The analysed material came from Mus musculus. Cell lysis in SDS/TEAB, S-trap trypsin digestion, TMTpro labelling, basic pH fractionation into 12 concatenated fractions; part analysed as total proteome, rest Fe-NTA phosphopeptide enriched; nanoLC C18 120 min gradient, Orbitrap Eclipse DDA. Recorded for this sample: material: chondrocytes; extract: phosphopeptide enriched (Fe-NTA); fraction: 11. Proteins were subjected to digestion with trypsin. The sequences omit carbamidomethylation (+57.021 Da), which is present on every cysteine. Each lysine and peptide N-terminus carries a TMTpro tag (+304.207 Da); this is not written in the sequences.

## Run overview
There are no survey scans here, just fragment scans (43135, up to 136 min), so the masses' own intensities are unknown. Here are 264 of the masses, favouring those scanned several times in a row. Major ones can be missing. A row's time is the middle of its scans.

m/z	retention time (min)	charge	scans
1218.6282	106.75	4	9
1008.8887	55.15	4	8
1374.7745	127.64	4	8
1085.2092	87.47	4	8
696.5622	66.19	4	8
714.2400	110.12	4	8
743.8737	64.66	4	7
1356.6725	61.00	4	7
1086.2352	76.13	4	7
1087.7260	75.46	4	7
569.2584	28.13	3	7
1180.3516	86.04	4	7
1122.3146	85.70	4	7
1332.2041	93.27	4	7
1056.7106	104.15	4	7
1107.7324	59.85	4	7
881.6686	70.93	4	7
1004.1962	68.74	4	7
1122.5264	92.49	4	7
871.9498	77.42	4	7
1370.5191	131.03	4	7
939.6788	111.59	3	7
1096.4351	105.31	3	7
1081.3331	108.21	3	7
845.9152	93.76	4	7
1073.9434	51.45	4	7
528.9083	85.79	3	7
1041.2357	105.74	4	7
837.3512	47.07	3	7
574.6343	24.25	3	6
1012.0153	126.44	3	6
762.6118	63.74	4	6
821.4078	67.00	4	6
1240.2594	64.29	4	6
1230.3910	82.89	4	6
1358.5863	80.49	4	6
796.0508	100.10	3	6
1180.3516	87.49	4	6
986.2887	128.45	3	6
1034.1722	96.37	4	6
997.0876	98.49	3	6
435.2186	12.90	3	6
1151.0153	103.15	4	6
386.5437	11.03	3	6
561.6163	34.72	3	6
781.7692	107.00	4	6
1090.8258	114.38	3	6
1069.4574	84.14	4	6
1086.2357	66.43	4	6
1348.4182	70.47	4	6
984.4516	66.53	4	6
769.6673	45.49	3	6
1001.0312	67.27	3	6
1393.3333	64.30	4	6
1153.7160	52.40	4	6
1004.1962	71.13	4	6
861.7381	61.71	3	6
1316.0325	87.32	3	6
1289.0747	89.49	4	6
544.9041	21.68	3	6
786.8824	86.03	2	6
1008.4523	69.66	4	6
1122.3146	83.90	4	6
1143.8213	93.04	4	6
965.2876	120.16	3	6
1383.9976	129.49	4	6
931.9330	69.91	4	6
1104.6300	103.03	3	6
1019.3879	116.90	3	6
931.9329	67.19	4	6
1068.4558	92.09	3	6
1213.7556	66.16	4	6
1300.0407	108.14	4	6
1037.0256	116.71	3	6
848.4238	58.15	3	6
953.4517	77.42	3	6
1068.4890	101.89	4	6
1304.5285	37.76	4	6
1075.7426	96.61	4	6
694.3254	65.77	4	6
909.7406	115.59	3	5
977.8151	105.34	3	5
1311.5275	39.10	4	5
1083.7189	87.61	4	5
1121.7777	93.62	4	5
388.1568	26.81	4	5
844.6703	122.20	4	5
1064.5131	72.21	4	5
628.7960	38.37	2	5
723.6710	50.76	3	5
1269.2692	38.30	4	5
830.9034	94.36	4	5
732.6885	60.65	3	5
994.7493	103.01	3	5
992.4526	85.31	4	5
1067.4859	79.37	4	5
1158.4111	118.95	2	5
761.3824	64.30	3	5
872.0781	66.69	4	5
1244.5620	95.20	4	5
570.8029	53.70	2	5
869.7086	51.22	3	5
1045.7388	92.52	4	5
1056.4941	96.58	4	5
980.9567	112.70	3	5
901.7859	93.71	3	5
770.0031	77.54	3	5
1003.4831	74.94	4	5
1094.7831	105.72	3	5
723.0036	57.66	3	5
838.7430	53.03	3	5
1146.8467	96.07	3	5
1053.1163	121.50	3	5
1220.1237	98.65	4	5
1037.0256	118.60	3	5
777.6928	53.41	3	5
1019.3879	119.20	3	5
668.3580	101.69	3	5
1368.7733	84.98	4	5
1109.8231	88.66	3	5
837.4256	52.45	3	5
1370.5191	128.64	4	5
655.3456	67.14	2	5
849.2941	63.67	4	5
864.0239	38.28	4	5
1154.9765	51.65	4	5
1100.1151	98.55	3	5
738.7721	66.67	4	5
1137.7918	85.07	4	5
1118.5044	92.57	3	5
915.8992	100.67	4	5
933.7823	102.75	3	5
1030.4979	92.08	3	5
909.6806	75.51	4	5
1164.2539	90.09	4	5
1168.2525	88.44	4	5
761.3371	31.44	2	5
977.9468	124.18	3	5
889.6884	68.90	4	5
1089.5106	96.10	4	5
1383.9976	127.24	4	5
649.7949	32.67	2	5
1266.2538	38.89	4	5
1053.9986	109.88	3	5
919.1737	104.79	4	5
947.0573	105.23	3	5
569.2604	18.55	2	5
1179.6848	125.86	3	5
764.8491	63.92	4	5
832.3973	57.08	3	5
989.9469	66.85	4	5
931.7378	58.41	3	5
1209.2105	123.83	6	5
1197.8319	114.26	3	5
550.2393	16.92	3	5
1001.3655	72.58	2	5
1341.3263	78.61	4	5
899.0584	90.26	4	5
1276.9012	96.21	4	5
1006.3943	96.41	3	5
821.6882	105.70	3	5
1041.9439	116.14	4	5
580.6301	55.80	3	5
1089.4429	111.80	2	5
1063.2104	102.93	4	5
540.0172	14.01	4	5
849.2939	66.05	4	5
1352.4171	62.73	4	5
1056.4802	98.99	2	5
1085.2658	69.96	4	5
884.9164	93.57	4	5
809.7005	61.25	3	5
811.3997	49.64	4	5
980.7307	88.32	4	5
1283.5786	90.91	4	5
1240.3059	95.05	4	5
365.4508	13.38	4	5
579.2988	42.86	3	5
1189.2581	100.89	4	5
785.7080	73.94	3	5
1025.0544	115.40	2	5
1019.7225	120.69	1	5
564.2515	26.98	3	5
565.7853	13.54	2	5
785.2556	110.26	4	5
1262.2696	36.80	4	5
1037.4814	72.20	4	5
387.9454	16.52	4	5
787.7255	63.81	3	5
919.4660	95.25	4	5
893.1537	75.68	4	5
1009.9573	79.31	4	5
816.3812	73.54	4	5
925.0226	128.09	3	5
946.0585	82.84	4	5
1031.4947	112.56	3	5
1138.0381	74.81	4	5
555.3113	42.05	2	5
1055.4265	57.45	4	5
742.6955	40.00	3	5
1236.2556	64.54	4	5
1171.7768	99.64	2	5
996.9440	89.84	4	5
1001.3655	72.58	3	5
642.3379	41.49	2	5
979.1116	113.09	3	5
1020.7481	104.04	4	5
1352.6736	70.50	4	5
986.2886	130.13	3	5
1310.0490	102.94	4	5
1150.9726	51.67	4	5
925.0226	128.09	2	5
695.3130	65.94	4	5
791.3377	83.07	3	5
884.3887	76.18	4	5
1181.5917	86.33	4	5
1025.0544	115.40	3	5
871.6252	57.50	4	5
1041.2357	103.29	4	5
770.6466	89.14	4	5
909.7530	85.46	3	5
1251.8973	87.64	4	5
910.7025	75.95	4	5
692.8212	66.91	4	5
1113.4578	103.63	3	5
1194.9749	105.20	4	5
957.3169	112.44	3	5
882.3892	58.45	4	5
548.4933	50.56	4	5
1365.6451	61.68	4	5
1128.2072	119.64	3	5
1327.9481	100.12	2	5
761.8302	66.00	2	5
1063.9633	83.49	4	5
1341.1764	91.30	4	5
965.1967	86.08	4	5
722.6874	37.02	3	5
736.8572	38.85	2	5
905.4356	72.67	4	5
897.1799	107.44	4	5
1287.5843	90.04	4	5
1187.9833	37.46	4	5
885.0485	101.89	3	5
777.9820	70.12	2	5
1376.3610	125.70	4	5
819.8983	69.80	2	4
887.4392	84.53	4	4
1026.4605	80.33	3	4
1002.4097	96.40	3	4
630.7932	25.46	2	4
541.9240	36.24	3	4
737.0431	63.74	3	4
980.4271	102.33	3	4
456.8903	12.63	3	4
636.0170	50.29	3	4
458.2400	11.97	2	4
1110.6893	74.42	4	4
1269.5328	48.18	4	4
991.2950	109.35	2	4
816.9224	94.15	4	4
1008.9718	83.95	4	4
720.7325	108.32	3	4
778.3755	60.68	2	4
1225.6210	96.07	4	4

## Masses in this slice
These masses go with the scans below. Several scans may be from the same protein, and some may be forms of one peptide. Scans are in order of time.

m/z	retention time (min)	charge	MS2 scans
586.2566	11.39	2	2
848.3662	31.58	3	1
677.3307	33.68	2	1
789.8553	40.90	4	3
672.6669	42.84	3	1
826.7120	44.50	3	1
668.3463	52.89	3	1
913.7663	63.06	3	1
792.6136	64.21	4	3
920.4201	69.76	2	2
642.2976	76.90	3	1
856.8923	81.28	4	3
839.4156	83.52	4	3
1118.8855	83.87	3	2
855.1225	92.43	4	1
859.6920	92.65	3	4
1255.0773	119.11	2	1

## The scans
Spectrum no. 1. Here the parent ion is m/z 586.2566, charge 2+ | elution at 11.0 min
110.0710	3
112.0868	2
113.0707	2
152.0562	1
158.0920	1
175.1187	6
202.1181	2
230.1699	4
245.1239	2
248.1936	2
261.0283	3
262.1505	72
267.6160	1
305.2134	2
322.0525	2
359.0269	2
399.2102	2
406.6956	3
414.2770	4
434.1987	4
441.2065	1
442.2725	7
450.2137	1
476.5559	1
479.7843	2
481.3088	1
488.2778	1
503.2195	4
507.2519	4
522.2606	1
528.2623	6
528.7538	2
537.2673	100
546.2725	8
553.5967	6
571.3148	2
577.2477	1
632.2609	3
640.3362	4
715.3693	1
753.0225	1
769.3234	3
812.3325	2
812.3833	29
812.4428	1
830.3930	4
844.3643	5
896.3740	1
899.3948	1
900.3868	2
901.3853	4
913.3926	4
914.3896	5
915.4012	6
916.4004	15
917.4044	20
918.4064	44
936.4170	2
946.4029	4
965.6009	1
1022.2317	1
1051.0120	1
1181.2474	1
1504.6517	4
Marked peaks:
- 175.1187: y1+ +R
- 262.1505: y2+ +S
- 434.1987: y4+ +GD
- 442.2725: b1+ +H
- 571.3148: b2+ +E
- 158.0920: y1-NH3+
- 245.1239: y2-NH3+
- 503.2195: y5-H3PO4+
- 632.2609: y6-H3PO4+
- 640.3362: b3-H3PO4+
- 812.3833: b5-H3PO4+
- 406.6956: b5-H3PO4++
- 450.2137: b6-H3PO4++
- 414.2770: a1+
- 537.2673: parent-H3PO4++
- 577.2477: parent-H2O++
- 110.0710: imm(H)
- 112.0868: imm(R-NH3)
- 305.2134: tag ion
Potential peptides:
1) HES(ph)GDSR (0.85)
From: Nipped-B-like protein (Nipbl, Q6KCD5)

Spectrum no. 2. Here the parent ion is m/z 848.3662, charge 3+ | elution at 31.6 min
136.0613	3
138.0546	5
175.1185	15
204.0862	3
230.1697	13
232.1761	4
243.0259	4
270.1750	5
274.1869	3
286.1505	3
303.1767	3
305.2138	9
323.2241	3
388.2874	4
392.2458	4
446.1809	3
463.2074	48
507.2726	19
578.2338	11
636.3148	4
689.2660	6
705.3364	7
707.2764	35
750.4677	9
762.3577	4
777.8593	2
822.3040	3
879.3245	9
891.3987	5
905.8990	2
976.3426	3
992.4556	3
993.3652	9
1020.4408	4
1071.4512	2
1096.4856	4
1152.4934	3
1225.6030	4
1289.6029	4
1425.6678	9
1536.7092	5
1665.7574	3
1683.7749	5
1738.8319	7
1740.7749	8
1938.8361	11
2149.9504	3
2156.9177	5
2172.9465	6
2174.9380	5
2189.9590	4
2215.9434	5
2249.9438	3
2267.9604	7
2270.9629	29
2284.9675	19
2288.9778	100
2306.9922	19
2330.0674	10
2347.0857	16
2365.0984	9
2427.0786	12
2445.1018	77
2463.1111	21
Marked peaks:
- 175.1185: y1+ +R
- 303.1767: y2+ +Q
- 463.2074: y3+ +C
- 578.2338: y4+ +D
- 707.2764: y5+ +E
- 822.3040: y6+ +D
- 879.3245: y7+ +G
- 993.3652: y8+ +N
- 1425.6678: y9+ +K
- 777.8593: y10++ +E
- 1740.7749: y12+ +GE
- 392.2458: b1+ +S
- 507.2726: b2+ +D
- 636.3148: b3+ +E
- 286.1505: y2-NH3+
- 446.1809: y3-NH3+
- 689.2660: y5-H2O+
- 976.3426: y8-NH3+
- 1536.7092: y10-H2O+
- 1665.7574: y11-H2O+
- 1938.8361: y14-H3PO4+
- 705.3364: b4-H3PO4+
- 762.3577: b5-H3PO4+
- 891.3987: b6-H3PO4+
- 1020.4408: b7-H3PO4+
- 1738.8319: b11-H3PO4+
- 305.2138: tag ion
Potential peptides:
1) SDES(ph)GEEKNGDEDCQR (0.99)
From: La-related protein 1 (Larp1, Q6ZQ58)

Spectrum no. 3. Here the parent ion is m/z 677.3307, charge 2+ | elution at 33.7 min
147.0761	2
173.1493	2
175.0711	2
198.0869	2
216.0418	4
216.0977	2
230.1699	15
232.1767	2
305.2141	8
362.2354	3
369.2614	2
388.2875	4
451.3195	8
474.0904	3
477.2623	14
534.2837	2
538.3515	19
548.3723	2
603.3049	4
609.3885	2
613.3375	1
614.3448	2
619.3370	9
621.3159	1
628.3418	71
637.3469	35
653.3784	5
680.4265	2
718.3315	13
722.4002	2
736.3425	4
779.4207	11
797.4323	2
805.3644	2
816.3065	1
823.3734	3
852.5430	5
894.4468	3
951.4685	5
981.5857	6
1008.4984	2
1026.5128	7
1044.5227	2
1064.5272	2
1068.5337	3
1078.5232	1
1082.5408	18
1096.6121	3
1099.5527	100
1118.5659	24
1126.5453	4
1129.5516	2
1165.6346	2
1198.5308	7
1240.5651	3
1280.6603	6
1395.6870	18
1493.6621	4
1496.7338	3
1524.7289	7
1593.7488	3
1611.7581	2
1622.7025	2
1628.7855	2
Marked peaks:
- 451.3195: y1+ +K
- 538.3515: y2+ +S
- 653.3784: y3+ +D
- 362.2354: b1+ +G
- 477.2623: b2+ +D
- 534.2837: b3+ +G
- 816.3065: b5+ +S(ph)D
- 722.4002: y4-H3PO4+
- 779.4207: y5-H3PO4+
- 894.4468: y6-H3PO4+
- 603.3049: b4-H3PO4+
- 718.3315: b5-H3PO4+
- 805.3644: b6-H3PO4+
- 628.3418: parent-H3PO4++
- 305.2141: tag ion
Potential peptides:
1) GDGS(ph)DSK (0.99)
From: La-related protein 1 (Larp1, Q6ZQ58)

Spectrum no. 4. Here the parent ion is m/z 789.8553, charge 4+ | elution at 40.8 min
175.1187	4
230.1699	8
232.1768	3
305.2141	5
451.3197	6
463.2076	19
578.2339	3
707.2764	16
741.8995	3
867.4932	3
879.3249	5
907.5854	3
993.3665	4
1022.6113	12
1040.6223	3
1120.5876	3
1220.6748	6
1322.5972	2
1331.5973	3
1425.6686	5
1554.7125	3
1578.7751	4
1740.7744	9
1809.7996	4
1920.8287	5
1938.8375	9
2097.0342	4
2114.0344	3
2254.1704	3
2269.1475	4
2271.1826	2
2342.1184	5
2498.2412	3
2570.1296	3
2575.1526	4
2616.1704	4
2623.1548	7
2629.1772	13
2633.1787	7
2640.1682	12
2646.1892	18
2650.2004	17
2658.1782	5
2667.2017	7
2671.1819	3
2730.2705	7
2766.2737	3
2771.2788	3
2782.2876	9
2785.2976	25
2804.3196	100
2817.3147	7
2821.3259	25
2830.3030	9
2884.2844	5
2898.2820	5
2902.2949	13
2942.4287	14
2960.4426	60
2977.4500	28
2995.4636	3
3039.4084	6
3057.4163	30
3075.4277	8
Compared with scan 2, the neutral mass is about 613.32 Da heavier. Shared peaks include that scan's y1+, y3+, y4+, y5+, y7+, y8+, y9+ and y12+. Moved by the same mass: that scan's b2+ to 1120.5876 (b4+ here).
Marked peaks:
- 175.1187: y1+ +R
- 463.2076: y3+ +CQ
- 578.2339: y4+ +D
- 707.2764: y5+ +E
- 879.3249: y7+ +GD
- 993.3665: y8+ +N
- 1425.6686: y9+ +K
- 1554.7125: y10+ +E
- 1740.7744: y12+ +GE
- 2671.1819: y17+
- 1120.5876: b4+
- 1809.7996: y13-H3PO4+
- 1938.8375: y14-H3PO4+
- 907.5854: b3-H3PO4+
- 1022.6113: b4-H3PO4+
- 2884.2844: b17-H3PO4+
- 305.2141: tag ion
Potential peptides:
1) T(ph)KSDES(ph)GEEKNGDEDCQR (0.65)
2) TKS(ph)DES(ph)GEEKNGDEDCQR (0.35)
Positional isomers that this scan does not fully resolve.
From: La-related protein 1 (Larp1, Q6ZQ58)

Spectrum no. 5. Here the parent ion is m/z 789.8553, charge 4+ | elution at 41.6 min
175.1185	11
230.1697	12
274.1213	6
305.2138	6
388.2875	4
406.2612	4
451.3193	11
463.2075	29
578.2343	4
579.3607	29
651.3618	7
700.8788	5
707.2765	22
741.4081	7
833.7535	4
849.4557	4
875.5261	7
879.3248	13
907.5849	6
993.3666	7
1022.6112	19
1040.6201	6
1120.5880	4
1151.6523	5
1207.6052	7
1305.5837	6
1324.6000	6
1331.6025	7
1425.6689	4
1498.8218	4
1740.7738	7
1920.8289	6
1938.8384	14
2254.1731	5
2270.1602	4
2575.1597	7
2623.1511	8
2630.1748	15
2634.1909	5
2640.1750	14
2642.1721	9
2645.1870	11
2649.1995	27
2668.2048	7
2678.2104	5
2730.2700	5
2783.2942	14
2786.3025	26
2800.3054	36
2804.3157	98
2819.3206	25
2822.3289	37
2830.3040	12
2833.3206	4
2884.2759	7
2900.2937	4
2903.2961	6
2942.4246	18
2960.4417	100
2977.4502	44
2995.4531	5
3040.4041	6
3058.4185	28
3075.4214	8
Against scan 2, the neutral mass is about 613.32 Da heavier. Recurring here: that scan's y1+, y3+, y4+, y5+, y7+, y8+, y9+ and y12+. Shifted by that mass: scan 2's b2+ to 1120.5880 (b4+ here).
Marked peaks:
- 175.1185: y1+ +R
- 463.2075: y3+ +CQ
- 578.2343: y4+ +D
- 707.2765: y5+ +E
- 879.3248: y7+ +GD
- 993.3666: y8+ +N
- 1425.6689: y9+ +K
- 1740.7738: y12+ +GEE
- 406.2612: b1+ +T
- 1120.5880: b4+ +KS(ph)D
- 1938.8384: y14-H3PO4+
- 907.5849: b3-H3PO4+
- 1022.6112: b4-H3PO4+
- 1151.6523: b5-H3PO4+
- 305.2138: tag ion
Potential peptides:
1) TKS(ph)DES(ph)GEEKNGDEDCQR (0.95)
2) T(ph)KSDES(ph)GEEKNGDEDCQR (0.05)
Positional isomers that this scan does not fully resolve.
From: La-related protein 1 (Larp1, Q6ZQ58)

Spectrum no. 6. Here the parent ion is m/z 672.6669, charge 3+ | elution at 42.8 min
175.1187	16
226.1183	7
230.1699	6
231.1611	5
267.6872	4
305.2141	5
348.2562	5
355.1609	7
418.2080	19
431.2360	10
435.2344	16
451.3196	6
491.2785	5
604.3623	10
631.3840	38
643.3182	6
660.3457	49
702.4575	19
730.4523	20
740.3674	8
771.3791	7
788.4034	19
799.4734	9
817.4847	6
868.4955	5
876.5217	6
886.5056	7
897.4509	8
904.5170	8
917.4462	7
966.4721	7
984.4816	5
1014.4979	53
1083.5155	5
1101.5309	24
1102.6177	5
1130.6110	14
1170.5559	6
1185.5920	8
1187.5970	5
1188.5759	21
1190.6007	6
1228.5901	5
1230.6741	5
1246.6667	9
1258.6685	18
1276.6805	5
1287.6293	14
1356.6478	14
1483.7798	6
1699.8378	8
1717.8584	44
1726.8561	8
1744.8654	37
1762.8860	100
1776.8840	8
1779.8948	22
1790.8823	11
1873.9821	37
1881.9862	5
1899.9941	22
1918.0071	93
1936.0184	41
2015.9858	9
Marked peaks:
- 175.1187: y1+ +R
- 435.2344: y3+ +PY
- 660.3457: y5+ +PQ
- 788.4034: y6+ +Q
- 917.4462: y7+ +E
- 1014.4979: y8+ +P
- 1101.5309: y9+ +S
- 1287.6293: y11+ +VS
- 231.1611: b1++ +R
- 1228.5901: b8+
- 1356.6478: b9+ +Q
- 418.2080: y3-NH3+
- 643.3182: y5-NH3+
- 771.3791: y6-NH3+
- 1083.5155: y9-H2O+
- 1170.5559: y10-H2O+
- 631.3840: b3-H3PO4+
- 730.4523: b4-H3PO4+
- 817.4847: b5-H3PO4+
- 897.4509: b5-H2O+
- 904.5170: b6-H3PO4+
- 984.4816: b6-H2O+
- 1130.6110: b8-H3PO4+
- 1258.6685: b9-H3PO4+
- 1483.7798: b11-H3PO4+
- 2015.9858: parent+
- 355.1609: int PEQ
- 305.2141: tag ion
Potential peptides:
1) RTS(ph)VSSPEQPQPYR (0.80)
2) RT(ph)SVSSPEQPQPYR (0.20)
Positional isomers that this scan does not fully resolve.
From: DENN domain-containing protein 1A (Dennd1a, Q8K382)

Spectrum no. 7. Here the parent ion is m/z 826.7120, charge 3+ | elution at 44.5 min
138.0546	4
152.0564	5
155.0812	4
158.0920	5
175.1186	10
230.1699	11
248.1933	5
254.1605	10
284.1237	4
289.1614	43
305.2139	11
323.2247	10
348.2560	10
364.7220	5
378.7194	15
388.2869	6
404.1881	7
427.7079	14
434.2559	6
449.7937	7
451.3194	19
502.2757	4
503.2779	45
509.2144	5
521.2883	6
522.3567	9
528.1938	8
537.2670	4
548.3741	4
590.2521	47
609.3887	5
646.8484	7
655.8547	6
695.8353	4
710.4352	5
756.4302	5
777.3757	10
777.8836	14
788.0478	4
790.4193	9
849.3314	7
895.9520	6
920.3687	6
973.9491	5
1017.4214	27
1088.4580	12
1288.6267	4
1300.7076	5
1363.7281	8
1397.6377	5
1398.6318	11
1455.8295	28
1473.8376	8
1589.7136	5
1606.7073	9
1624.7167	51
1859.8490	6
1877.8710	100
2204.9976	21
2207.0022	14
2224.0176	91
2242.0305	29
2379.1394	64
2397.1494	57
Marked peaks:
- 175.1186: y1+ +R
- 289.1614: y3+ +GG
- 404.1881: y4+ +D
- 590.2521: y6+ +GE
- 849.3314: y9+ +GSD
- 920.3687: y10+ +A
- 1017.4214: y11+ +P
- 509.2144: y11++
- 1088.4580: y12+ +A
- 1624.7167: y18+
- 1877.8710: y20+ +PR
- 434.2559: b1+ +E
- 427.7079: b4++ +S(ph)PR
- 695.8353: b10++
- 158.0920: y1-NH3+
- 1606.7073: y18-H2O+
- 1859.8490: y20-H2O+
- 973.9491: y21-H3PO4++
- 503.2779: b2-H3PO4+
- 756.4302: b4-H3PO4+
- 378.7194: b4-H3PO4++
- 646.8484: b10-H3PO4++
- 1363.7281: b11-H3PO4+
- 895.9520: b16-H3PO4++
- 254.1605: int PR
- 537.2670: int PPAAAE
- 305.2139: tag ion
Potential peptides:
1) ES(ph)PRPPAAAEAPAGSDGEDGGR (0.99)
From: La-related protein 1 (Larp1, Q6ZQ58)

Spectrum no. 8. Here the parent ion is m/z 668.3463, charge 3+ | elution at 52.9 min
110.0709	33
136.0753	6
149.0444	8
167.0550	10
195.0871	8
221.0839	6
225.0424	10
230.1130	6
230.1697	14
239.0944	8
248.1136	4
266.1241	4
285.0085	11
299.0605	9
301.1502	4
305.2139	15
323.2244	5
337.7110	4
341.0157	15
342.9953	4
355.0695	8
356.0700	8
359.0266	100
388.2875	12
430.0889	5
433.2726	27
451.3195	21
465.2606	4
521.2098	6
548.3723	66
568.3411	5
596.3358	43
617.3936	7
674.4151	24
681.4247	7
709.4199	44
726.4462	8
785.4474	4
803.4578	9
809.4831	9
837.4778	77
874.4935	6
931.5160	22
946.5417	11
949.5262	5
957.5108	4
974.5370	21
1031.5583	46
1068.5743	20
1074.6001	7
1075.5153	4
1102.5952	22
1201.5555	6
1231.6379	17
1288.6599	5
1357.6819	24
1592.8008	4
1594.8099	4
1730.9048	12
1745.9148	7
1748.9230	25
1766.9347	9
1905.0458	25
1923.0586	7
Marked peaks: no ion series assigned
Potential peptides: no peptide assigned

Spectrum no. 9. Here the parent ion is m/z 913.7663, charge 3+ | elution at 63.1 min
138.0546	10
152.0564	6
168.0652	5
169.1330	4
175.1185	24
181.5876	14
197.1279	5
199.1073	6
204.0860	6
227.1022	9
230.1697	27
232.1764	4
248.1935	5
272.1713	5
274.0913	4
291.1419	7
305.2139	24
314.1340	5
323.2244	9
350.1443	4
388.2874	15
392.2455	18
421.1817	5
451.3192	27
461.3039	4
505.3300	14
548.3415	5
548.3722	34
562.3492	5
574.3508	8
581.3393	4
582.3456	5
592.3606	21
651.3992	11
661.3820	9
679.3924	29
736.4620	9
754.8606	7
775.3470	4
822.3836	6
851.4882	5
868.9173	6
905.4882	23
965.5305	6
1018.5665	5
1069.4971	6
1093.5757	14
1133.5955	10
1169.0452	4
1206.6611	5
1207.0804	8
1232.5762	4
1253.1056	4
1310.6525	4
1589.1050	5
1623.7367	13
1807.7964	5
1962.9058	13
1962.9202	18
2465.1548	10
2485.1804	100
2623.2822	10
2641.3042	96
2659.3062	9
Marked peaks:
- 175.1185: y1+ +R
- 736.4620: y3+ +KE
- 851.4882: y4+ +D
- 965.5305: y5+ +N
- 1310.6525: y8+ +SEE
- 392.2455: b1+ +S
- 505.3300: b2+ +L
- 592.3606: b3+ +S
- 679.3924: b4+ +S
- 905.4882: b6+ +PE
- 1018.5665: b7+ +L
- 1133.5955: b8+ +D
- 754.8606: y10-H3PO4++
- 1623.7367: y11-H3PO4+
- 868.9173: y12-H3PO4++
- 1962.9202: y14-H3PO4+
- 574.3508: b3-H2O+
- 661.3820: b4-H2O+
- 651.3992: a4+
- 314.1340: int SPE
- 305.2139: tag ion
Potential peptides:
1) SLSSPELDS(ph)ESEENDKER (0.90)
2) SLSSPELDSES(ph)EENDKER (0.05)
Positional isomers that this scan does not fully resolve.
From: Leucine-rich repeats and immunoglobulin-like domains protein 3 (Lrig3, Q6P1C6)

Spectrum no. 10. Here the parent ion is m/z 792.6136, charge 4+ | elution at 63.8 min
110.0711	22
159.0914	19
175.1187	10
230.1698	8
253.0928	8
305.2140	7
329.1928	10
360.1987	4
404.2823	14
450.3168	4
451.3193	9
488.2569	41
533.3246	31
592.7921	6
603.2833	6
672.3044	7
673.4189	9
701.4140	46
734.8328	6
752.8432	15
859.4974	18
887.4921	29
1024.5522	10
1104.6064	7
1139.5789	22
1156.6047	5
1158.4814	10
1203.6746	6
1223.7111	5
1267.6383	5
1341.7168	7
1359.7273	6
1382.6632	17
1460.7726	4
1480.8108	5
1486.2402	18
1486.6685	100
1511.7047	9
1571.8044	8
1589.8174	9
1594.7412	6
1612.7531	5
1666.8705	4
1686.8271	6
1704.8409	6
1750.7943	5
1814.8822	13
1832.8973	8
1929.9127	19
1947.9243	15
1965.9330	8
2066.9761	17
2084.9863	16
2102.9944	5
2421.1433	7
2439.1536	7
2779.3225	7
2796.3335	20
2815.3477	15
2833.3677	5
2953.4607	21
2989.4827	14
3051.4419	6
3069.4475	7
Marked peaks:
- 175.1187: y1+ +R
- 360.1987: y4+ +GGA
- 488.2569: y6+ +GA
- 603.2833: y7+ +D
- 734.8328: y11++
- 404.2823: b1+ +V
- 533.3246: b2+ +E
- 701.4140: b4+ +PA
- 887.4921: b5+ +W
- 1024.5522: b6+ +H
- 1139.5789: b7+ +D
- 1267.6383: b8+ +Q
- 1382.6632: b9+ +D
- 1511.7047: b10+ +E
- 1612.7531: b11+ +T
- 672.3044: y8-H3PO4+
- 1104.6064: y9-H3PO4+
- 592.7921: y9-H2O++
- 1203.6746: y10-H3PO4+
- 1594.7412: b11-H2O+
- 673.4189: a4+
- 859.4974: a5+
- 110.0711: imm(H)
- 159.0914: imm(W)
- 305.2140: tag ion
Potential peptides:
1) VEPAWHDQDETSS(ph)VKS(ph)DGAGGAR (0.85)
2) VEPAWHDQDETS(ph)SVKS(ph)DGAGGAR (0.10)
Positional isomers that this scan does not fully resolve.
From: La-related protein 1 (Larp1, Q6ZQ58)

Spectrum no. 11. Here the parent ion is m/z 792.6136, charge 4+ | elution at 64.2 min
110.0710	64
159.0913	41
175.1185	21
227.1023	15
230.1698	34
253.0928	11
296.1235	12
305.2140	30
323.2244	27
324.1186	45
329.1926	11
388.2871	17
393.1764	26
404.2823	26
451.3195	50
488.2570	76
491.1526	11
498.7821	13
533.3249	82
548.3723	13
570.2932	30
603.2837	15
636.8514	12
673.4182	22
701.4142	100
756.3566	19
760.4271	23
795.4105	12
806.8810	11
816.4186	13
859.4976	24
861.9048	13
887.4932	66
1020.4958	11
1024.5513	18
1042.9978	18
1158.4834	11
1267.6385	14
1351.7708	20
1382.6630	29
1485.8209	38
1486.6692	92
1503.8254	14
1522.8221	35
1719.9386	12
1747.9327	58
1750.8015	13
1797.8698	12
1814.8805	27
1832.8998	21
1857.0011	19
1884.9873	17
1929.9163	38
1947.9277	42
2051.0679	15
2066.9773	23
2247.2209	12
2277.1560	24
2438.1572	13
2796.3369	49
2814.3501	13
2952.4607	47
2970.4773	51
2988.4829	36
Marked peaks:
- 175.1185: y1+ +R
- 488.2570: y6+
- 603.2837: y7+ +D
- 404.2823: b1+ +V
- 533.3249: b2+ +E
- 701.4142: b4+ +PA
- 887.4932: b5+ +W
- 1024.5513: b6+ +H
- 570.2932: b7++ +D
- 1267.6385: b8+ +Q
- 1382.6630: b9+ +D
- 756.3566: b10++ +E
- 806.8810: b11++ +T
- 673.4182: a4+
- 859.4976: a5+
- 110.0710: imm(H)
- 159.0913: imm(W)
- 305.2140: tag ion
Potential peptides:
1) VEPAWHDQDETSS(ph)VKS(ph)DGAGGAR (0.40)
2) VEPAWHDQDETS(ph)SVKS(ph)DGAGGAR (0.30)
3) VEPAWHDQDETS(ph)S(ph)VKSDGAGGAR (0.20)
Positional isomers that this scan does not fully resolve.
From: La-related protein 1 (Larp1, Q6ZQ58)

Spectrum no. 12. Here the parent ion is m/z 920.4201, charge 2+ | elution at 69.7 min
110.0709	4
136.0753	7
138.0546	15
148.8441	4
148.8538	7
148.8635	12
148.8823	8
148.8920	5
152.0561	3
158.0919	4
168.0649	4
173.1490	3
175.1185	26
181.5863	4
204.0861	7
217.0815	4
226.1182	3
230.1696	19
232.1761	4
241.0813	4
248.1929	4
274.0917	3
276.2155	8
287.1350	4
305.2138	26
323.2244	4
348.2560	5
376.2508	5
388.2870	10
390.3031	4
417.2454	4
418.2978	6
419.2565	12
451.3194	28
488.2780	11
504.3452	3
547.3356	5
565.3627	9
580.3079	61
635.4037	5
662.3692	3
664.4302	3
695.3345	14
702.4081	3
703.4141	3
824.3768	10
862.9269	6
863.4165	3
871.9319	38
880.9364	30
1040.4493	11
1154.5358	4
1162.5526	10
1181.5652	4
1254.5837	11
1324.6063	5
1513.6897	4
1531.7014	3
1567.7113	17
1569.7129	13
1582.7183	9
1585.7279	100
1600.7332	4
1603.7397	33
Marked peaks:
- 175.1185: y1+ +R
- 417.2454: y3+ +IE
- 580.3079: y4+ +Y
- 695.3345: y5+ +D
- 824.3768: y6+ +E
- 1040.4493: y8+ +SE
- 1254.5837: y10+ +TL
- 419.2565: b1+ +N
- 158.0919: y1-NH3+
- 287.1350: y2-NH3+
- 488.2780: b2-H3PO4+
- 702.4081: b4-H3PO4+
- 1162.5526: b8-H3PO4+
- 136.0753: imm(Y)
- 305.2138: tag ion
Potential peptides:
1) NS(ph)TLSEEDYIER (0.98)
From: BCL2/adenovirus E1B 19 kDa protein-interacting protein 3 (Bnip3, O55003)

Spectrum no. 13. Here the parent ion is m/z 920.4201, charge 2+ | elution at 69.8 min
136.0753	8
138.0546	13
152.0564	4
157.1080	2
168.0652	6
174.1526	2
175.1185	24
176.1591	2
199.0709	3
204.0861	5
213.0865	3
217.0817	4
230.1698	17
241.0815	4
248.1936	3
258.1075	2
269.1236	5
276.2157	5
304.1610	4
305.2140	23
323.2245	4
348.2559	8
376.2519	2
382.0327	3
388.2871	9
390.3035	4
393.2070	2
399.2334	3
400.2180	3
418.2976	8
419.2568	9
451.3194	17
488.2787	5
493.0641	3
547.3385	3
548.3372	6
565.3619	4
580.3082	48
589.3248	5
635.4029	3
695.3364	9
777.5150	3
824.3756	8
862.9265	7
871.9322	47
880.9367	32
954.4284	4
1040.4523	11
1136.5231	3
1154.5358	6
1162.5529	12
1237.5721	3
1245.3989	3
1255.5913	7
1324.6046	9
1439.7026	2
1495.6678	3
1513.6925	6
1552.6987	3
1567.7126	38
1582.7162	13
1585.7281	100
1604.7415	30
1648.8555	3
The same precursor as scan 12 and at about the same time. Shared peaks include scan 12's b1+, y1+, y4+, y5+, y6+ and y8+.
Marked peaks:
- 175.1185: y1+ +R
- 304.1610: y2+ +E
- 580.3082: y4+ +YI
- 695.3364: y5+ +D
- 824.3756: y6+ +E
- 1040.4523: y8+ +SE
- 419.2568: b1+ +N
- 157.1080: y1-H2O+
- 399.2334: y3-H2O+
- 400.2180: y3-NH3+
- 488.2787: b2-H3PO4+
- 589.3248: b3-H3PO4+
- 1162.5529: b8-H3PO4+
- 136.0753: imm(Y)
- 305.2140: tag ion
Potential peptides:
1) NS(ph)TLSEEDYIER (0.85)
2) NST(ph)LSEEDYIER (0.15)
Positional isomers that this scan does not fully resolve.
From: BCL2/adenovirus E1B 19 kDa protein-interacting protein 3 (Bnip3, O55003)

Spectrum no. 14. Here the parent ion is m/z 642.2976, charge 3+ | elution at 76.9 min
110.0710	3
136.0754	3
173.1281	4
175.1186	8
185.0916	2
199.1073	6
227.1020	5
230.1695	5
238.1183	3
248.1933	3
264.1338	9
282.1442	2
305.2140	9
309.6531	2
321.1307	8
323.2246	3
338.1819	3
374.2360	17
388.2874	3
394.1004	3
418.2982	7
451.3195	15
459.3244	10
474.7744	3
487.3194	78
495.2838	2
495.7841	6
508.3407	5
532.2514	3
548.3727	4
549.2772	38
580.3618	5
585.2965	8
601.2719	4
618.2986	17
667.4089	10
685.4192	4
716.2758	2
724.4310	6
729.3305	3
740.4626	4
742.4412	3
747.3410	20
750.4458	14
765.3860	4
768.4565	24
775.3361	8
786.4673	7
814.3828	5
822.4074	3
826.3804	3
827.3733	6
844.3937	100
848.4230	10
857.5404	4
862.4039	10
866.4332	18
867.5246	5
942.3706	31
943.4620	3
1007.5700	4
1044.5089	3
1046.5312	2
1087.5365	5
Marked peaks:
- 175.1186: y1+ +R
- 338.1819: y2+ +Y
- 549.2772: y4+ +PN
- 716.2758: y5+ +S(ph)
- 942.3706: y7+ +PE
- 585.2965: b2+ +S(ph)L
- 532.2514: y4-NH3+
- 618.2986: y5-H3PO4+
- 309.6531: y5-H3PO4++
- 747.3410: y6-H3PO4+
- 844.3937: y7-H3PO4+
- 943.4620: y8-H3PO4+
- 1044.5089: y9-H3PO4+
- 487.3194: b2-H3PO4+
- 685.4192: b4-H3PO4+
- 765.3860: b4-H2O+
- 786.4673: b5-H3PO4+
- 866.4332: b5-H2O+
- 199.1073: int PT
- 227.1020: int PE
- 394.1004: int PES(ph)
- 136.0754: imm(Y)
- 305.2140: tag ion
Potential peptides:
1) S(ph)LPTTVPES(ph)PNYR (0.99)
From: La-related protein 1 (Larp1, Q6ZQ58)

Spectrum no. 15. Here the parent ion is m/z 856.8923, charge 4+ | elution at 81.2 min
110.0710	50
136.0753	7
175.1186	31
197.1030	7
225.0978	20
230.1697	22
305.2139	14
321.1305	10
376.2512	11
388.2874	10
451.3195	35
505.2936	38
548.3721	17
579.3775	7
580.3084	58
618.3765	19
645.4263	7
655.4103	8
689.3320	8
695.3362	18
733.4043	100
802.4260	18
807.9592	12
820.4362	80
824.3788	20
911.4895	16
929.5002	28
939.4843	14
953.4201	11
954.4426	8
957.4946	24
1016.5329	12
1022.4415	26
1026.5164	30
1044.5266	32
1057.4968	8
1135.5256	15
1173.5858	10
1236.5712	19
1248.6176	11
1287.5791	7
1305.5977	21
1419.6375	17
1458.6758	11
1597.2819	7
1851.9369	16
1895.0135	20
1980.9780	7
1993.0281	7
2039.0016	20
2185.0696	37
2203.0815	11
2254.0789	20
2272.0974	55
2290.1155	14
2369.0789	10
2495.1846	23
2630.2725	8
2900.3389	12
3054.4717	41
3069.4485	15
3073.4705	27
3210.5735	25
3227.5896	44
Relative to scan 12, the neutral mass is about 1584.71 Da heavier. The peaks in common include that scan's y1+, y4+, y5+ and y6+.
Marked peaks:
- 175.1186: y1+ +R
- 580.3084: y4+ +YIE
- 695.3362: y5+ +D
- 824.3788: y6+ +E
- 953.4201: y7+ +E
- 376.2512: b1+ +A
- 505.2936: b2+ +E
- 618.3765: b3+ +I
- 733.4043: b4+ +D
- 820.4362: b5+ +S
- 957.4946: b6+ +H
- 1044.5266: b7+ +S
- 1248.6176: b9+ +FG
- 689.3320: b10++ +E
- 1236.5712: b16++
- 1022.4415: y8-H3PO4+
- 1135.5256: y9-H3PO4+
- 802.4260: b5-H2O+
- 939.4843: b6-H2O+
- 1026.5164: b7-H2O+
- 1173.5858: b8-H2O+
- 1993.0281: b13-H3PO4+
- 929.5002: a6+
- 1016.5329: a7+
- 197.1030: int SH-CO
- 225.0978: int SH
- 110.0710: imm(H)
- 136.0753: imm(Y)
- 305.2139: tag ion
Potential peptides:
1) AEIDSHSFGEKNS(ph)TLS(ph)EEDYIER (0.70)
2) AEIDSHSFGEKNST(ph)LS(ph)EEDYIER (0.25)
Positional isomers that this scan does not fully resolve.
From: BCL2/adenovirus E1B 19 kDa protein-interacting protein 3 (Bnip3, O55003)

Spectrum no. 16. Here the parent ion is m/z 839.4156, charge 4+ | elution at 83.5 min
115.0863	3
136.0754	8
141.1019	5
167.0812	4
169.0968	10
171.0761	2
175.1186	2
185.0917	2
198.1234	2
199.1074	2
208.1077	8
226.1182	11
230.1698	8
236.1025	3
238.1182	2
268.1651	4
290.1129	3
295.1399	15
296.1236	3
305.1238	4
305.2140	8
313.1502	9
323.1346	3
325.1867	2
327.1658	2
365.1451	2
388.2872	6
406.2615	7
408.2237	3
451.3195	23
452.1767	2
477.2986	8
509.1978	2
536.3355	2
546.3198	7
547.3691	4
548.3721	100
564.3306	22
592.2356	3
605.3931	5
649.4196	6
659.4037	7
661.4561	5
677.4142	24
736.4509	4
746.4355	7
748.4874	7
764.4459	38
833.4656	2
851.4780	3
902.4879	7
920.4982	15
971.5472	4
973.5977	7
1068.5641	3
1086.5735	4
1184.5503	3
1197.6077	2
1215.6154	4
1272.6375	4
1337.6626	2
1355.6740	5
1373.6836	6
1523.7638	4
Marked peaks:
- 451.3195: y1+ +K
- 548.3721: y2+ +P
- 661.4561: y3+ +L
- 748.4874: y4+ +S
- 973.5977: y6+ +PQ
- 406.2615: b1+ +T
- 477.2986: b2+ +A
- 564.3306: b3+ +S
- 677.4142: b4+ +I
- 764.4459: b5+ +S
- 851.4780: b6+ +S
- 546.3198: b3-H2O+
- 659.4037: b4-H2O+
- 746.4355: b5-H2O+
- 833.4656: b6-H2O+
- 920.4982: b7-H3PO4+
- 1184.5503: b9-H2O+
- 536.3355: a3+
- 649.4196: a4+
- 736.4509: a5+
- 141.1019: int PA-CO
- 167.0812: int PS-H2O
- 169.0968: int PA
- 185.0917: int PS
- 198.1234: int PQ-CO
- 199.1074: int TP
- 226.1182: int PQ
- 268.1651: int PAV
- 295.1399: int PQS-H2O
- 313.1502: int PQS
- 325.1867: int PAVG
- 327.1658: int TPQ
- 365.1451: int GSYG
- 136.0754: imm(Y)
- 305.2140: tag ion
Potential peptides:
1) TASISSS(ph)PSEGTPAVGSYGCTPQSLPK (0.80)
From: La-related protein 1 (Larp1, Q6ZQ58), if the peptide is right

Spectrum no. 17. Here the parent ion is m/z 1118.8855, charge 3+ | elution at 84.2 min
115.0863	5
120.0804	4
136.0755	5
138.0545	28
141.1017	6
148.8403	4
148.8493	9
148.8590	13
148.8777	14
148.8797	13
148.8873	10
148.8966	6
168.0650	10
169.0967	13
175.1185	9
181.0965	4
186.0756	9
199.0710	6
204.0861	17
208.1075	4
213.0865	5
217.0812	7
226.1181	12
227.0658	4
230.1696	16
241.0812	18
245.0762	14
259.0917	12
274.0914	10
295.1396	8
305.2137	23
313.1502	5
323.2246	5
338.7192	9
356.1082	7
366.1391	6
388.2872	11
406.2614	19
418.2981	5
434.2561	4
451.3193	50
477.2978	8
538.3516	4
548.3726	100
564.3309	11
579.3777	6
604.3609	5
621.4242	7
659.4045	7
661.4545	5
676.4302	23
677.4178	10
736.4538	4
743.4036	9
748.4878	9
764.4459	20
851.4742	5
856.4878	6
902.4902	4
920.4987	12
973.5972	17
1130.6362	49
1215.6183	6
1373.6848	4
Marked peaks:
- 451.3193: y1+ +K
- 548.3726: y2+ +P
- 661.4545: y3+ +L
- 748.4878: y4+ +S
- 973.5972: y6+ +PQ
- 406.2614: b1+ +T
- 477.2978: b2+ +A
- 564.3309: b3+ +S
- 677.4178: b4+ +I
- 764.4459: b5+ +S
- 851.4742: b6+ +S
- 659.4045: b4-H2O+
- 920.4987: b7-H3PO4+
- 736.4538: a5+
- 295.1396: int PQS-H2O
- 313.1502: int PQS
- 136.0755: imm(Y)
- 305.2137: tag ion
Potential peptides:
1) TASISSS(ph)PSEGTPAVGSYGCTPQSLPK (0.70)
2) TASISSSPSEGT(ph)PAVGSYGCTPQSLPK (0.05)
Positional isomers that this scan does not fully resolve.
From: La-related protein 1 (Larp1, Q6ZQ58), if the peptide is right

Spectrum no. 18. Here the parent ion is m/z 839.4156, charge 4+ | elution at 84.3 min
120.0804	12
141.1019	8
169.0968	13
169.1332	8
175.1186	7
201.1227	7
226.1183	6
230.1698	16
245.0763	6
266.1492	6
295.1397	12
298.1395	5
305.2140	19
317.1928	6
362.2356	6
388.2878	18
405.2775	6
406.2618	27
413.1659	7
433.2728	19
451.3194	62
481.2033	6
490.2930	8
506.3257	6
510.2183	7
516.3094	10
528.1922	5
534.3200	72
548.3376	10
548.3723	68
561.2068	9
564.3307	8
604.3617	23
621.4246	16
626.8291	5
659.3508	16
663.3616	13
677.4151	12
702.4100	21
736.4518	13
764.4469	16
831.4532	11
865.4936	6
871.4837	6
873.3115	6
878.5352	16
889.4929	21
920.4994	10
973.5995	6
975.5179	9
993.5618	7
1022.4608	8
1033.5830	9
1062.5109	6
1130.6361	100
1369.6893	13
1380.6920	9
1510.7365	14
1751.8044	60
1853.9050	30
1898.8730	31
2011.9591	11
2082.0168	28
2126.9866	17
Marked peaks:
- 451.3194: y1+ +K
- 548.3723: y2+ +P
- 973.5995: y6+
- 406.2618: b1+ +T
- 564.3307: b3+ +AS
- 677.4151: b4+ +I
- 764.4469: b5+ +S
- 920.4994: b7-H3PO4+
- 736.4518: a5+
- 305.2140: tag ion
Potential peptides:
1) TASISSS(ph)PSEGTPAVGSYGCTPQSLPK (0.45)
2) TASISS(ph)SPSEGTPAVGSYGCTPQSLPK (0.20)
3) TASISSSPSEGTPAVGSY(ph)GCTPQSLPK (0.05)
4) TASISSSPSEGT(ph)PAVGSYGCTPQSLPK (0.05)
Positional isomers that this scan does not fully resolve.
From: La-related protein 1 (Larp1, Q6ZQ58), if the peptide is right

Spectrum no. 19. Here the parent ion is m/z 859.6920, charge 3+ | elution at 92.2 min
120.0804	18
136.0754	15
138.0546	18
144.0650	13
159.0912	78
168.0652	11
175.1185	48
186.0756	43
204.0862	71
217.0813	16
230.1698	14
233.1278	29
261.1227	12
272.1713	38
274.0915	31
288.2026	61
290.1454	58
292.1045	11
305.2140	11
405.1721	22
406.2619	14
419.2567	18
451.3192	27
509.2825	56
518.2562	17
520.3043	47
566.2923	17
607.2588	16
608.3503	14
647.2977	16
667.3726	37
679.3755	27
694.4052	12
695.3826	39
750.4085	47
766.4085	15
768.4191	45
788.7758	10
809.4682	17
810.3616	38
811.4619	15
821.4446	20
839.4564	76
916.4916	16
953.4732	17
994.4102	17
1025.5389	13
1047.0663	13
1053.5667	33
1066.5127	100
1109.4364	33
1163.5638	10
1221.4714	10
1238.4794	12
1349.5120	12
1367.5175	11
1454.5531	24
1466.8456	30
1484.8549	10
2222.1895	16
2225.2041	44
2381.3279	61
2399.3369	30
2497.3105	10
Marked peaks:
- 175.1185: y1+ +R
- 290.1454: y2+ +D
- 405.1721: y3+ +D
- 518.2562: y4+ +I
- 647.2977: y5+ +E
- 810.3616: y6+ +Y
- 419.2567: b1+ +N
- 520.3043: b2+ +T
- 667.3726: b3+ +F
- 768.4191: b4+ +T
- 839.4564: b5+ +A
- 1025.5389: b6+ +W
- 994.4102: y8-H3PO4+
- 1109.4364: y9-H3PO4+
- 1238.4794: y10-H3PO4+
- 1367.5175: y11-H3PO4+
- 1454.5531: y12-H3PO4+
- 750.4085: b4-H2O+
- 821.4446: b5-H2O+
- 811.4619: a5+
- 120.0804: imm(F)
- 136.0754: imm(Y)
- 159.0912: imm(W)
- 305.2140: tag ion
Potential peptides:
1) NTFTAWSEEDS(ph)DYEIDDR (0.99)
From: La-related protein 1 (Larp1, Q6ZQ58)

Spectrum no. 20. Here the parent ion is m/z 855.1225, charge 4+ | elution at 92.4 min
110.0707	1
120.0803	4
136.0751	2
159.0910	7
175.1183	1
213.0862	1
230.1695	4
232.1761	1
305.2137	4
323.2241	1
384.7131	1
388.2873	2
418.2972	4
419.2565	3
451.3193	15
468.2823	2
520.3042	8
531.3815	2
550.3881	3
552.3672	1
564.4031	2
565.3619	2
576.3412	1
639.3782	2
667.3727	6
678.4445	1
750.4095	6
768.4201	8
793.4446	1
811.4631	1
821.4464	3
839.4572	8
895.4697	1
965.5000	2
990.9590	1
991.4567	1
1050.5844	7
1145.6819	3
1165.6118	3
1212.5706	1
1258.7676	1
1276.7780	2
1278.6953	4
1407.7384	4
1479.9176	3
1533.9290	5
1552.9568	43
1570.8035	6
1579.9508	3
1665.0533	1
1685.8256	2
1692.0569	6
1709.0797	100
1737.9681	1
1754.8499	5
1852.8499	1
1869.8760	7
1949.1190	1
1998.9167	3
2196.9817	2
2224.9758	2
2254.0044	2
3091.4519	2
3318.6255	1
Against scan 19, this peptide measures about 840.41 Da heavier. The peaks in common include scan 19's b1+, b2+, b3+, b4+ and b5+.
Marked peaks:
- 451.3193: y1+ +K
- 565.3619: y2+ +N
- 468.2823: y5++ +RDV
- 1050.5844: y6+ +D
- 1165.6118: y7+ +D
- 1278.6953: y8+ +I
- 1407.7384: y9+ +E
- 1570.8035: y10+ +Y
- 1685.8256: y11+ +D
- 419.2565: b1+ +N
- 520.3042: b2+ +T
- 667.3727: b3+ +F
- 768.4201: b4+ +T
- 839.4572: b5+ +A
- 1754.8499: y12-H3PO4+
- 1869.8760: y13-H3PO4+
- 1998.9167: y14-H3PO4+
- 750.4095: b4-H2O+
- 821.4464: b5-H2O+
- 639.3782: a3+
- 811.4631: a5+
- 120.0803: imm(F)
- 136.0751: imm(Y)
- 159.0910: imm(W)
- 305.2137: tag ion
Potential peptides:
1) NTFTAWS(ph)EEDS(ph)DYEIDDRDVNK (0.99)
From: La-related protein 1 (Larp1, Q6ZQ58)

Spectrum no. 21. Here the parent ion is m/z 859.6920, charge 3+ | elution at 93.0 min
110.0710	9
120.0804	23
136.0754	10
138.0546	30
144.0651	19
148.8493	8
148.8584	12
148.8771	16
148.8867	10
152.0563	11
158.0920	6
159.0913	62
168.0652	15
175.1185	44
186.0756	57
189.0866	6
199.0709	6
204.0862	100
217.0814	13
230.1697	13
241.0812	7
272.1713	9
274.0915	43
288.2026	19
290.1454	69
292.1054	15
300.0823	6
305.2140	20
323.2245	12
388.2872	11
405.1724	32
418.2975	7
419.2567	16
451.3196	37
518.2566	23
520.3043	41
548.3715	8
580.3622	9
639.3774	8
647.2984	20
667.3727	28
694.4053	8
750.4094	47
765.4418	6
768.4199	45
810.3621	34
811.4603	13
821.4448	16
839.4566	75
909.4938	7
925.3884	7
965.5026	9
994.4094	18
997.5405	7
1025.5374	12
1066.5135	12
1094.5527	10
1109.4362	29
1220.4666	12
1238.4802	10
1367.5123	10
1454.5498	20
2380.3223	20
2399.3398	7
The same precursor as scan 19. Shared peaks include scan 19's b5+, b6+, y1+, y2+, y3+, y4+, y5+ and y6+.
Marked peaks:
- 175.1185: y1+ +R
- 290.1454: y2+ +D
- 405.1724: y3+ +D
- 518.2566: y4+ +I
- 647.2984: y5+ +E
- 810.3621: y6+ +Y
- 925.3884: y7+ +D
- 419.2567: b1+ +N
- 520.3043: b2+ +T
- 667.3727: b3+ +F
- 768.4199: b4+ +T
- 839.4566: b5+ +A
- 1025.5374: b6+ +W
- 158.0920: y1-NH3+
- 994.4094: y8-H3PO4+
- 1109.4362: y9-H3PO4+
- 1238.4802: y10-H3PO4+
- 1367.5123: y11-H3PO4+
- 1454.5498: y12-H3PO4+
- 750.4094: b4-H2O+
- 821.4448: b5-H2O+
- 1094.5527: b7-H2O+
- 639.3774: a3+
- 811.4603: a5+
- 997.5405: a6+
- 189.0866: int SE-CO
- 199.0709: int SE-H2O
- 217.0814: int SE
- 120.0804: imm(F)
- 136.0754: imm(Y)
- 159.0913: imm(W)
- 305.2140: tag ion
Potential peptides:
1) NTFTAWSEEDS(ph)DYEIDDR (0.99)
From: La-related protein 1 (Larp1, Q6ZQ58)

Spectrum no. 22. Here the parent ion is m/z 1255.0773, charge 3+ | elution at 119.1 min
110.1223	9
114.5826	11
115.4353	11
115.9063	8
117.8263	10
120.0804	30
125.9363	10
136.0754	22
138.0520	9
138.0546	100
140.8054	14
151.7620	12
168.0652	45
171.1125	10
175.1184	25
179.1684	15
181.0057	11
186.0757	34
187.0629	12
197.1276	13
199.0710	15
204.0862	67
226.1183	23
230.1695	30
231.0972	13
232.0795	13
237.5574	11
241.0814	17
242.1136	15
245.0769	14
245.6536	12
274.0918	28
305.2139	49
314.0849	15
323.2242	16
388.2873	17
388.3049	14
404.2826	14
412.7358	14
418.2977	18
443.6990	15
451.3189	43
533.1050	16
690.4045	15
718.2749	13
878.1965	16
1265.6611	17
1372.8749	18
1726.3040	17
Marked peaks: no ion series assigned
Potential peptides: not identified

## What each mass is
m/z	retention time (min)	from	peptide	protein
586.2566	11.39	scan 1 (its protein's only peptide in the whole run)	HES(ph)GDSR	Nipbl (rests on one peptide)
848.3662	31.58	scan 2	SDES(ph)GEEKNGDEDCQR	Larp1
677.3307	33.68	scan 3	GDGS(ph)DSK	Larp1
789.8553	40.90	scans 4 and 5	TKS(ph)DES(ph)GEEKNGDEDCQR (site uncertain)	Larp1
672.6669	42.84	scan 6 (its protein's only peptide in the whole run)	RTS(ph)VSSPEQPQPYR (site uncertain)	Dennd1a (rests on one peptide)
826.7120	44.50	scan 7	ES(ph)PRPPAAAEAPAGSDGEDGGR	Larp1
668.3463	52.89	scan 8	unknown	-
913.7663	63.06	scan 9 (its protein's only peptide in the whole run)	SLSSPELDS(ph)ESEENDKER (site uncertain)	Lrig3 (rests on one peptide)
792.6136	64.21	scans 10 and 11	VEPAWHDQDETSS(ph)VKS(ph)DGAGGAR (site uncertain)	Larp1
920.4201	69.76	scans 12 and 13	NS(ph)TLSEEDYIER	Bnip3
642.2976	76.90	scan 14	S(ph)LPTTVPES(ph)PNYR	Larp1
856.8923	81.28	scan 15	AEIDSHSFGEKNS(ph)TLS(ph)EEDYIER (site uncertain)	Bnip3
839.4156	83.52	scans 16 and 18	TASISSS(ph)PSEGTPAVGSYGCTPQSLPK (uncertain)	Larp1, if the peptide is right
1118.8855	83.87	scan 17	TASISSS(ph)PSEGTPAVGSYGCTPQSLPK (uncertain)	Larp1, if the peptide is right
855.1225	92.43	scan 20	NTFTAWS(ph)EEDS(ph)DYEIDDRDVNK	Larp1
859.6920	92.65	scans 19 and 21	NTFTAWSEEDS(ph)DYEIDDR	Larp1
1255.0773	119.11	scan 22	unknown	-

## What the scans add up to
- Scans 2, 3, 4, 5, 7, 10, 11, 14, 19, 20 and 21: 8 peptides of La-related protein 1 (Larp1, Q6ZQ58). These scans cover residues 67-88, 185-191, 196-213, 287-309, 598-619 and 743-755 of its 1072 residues. Scans 16, 17 and 18 may belong here too.
- Scans 12, 13 and 15: 2 peptides of BCL2/adenovirus E1B 19 kDa protein-interacting protein 3 (Bnip3, O55003). These scans cover residues 73-95 of its 187 residues.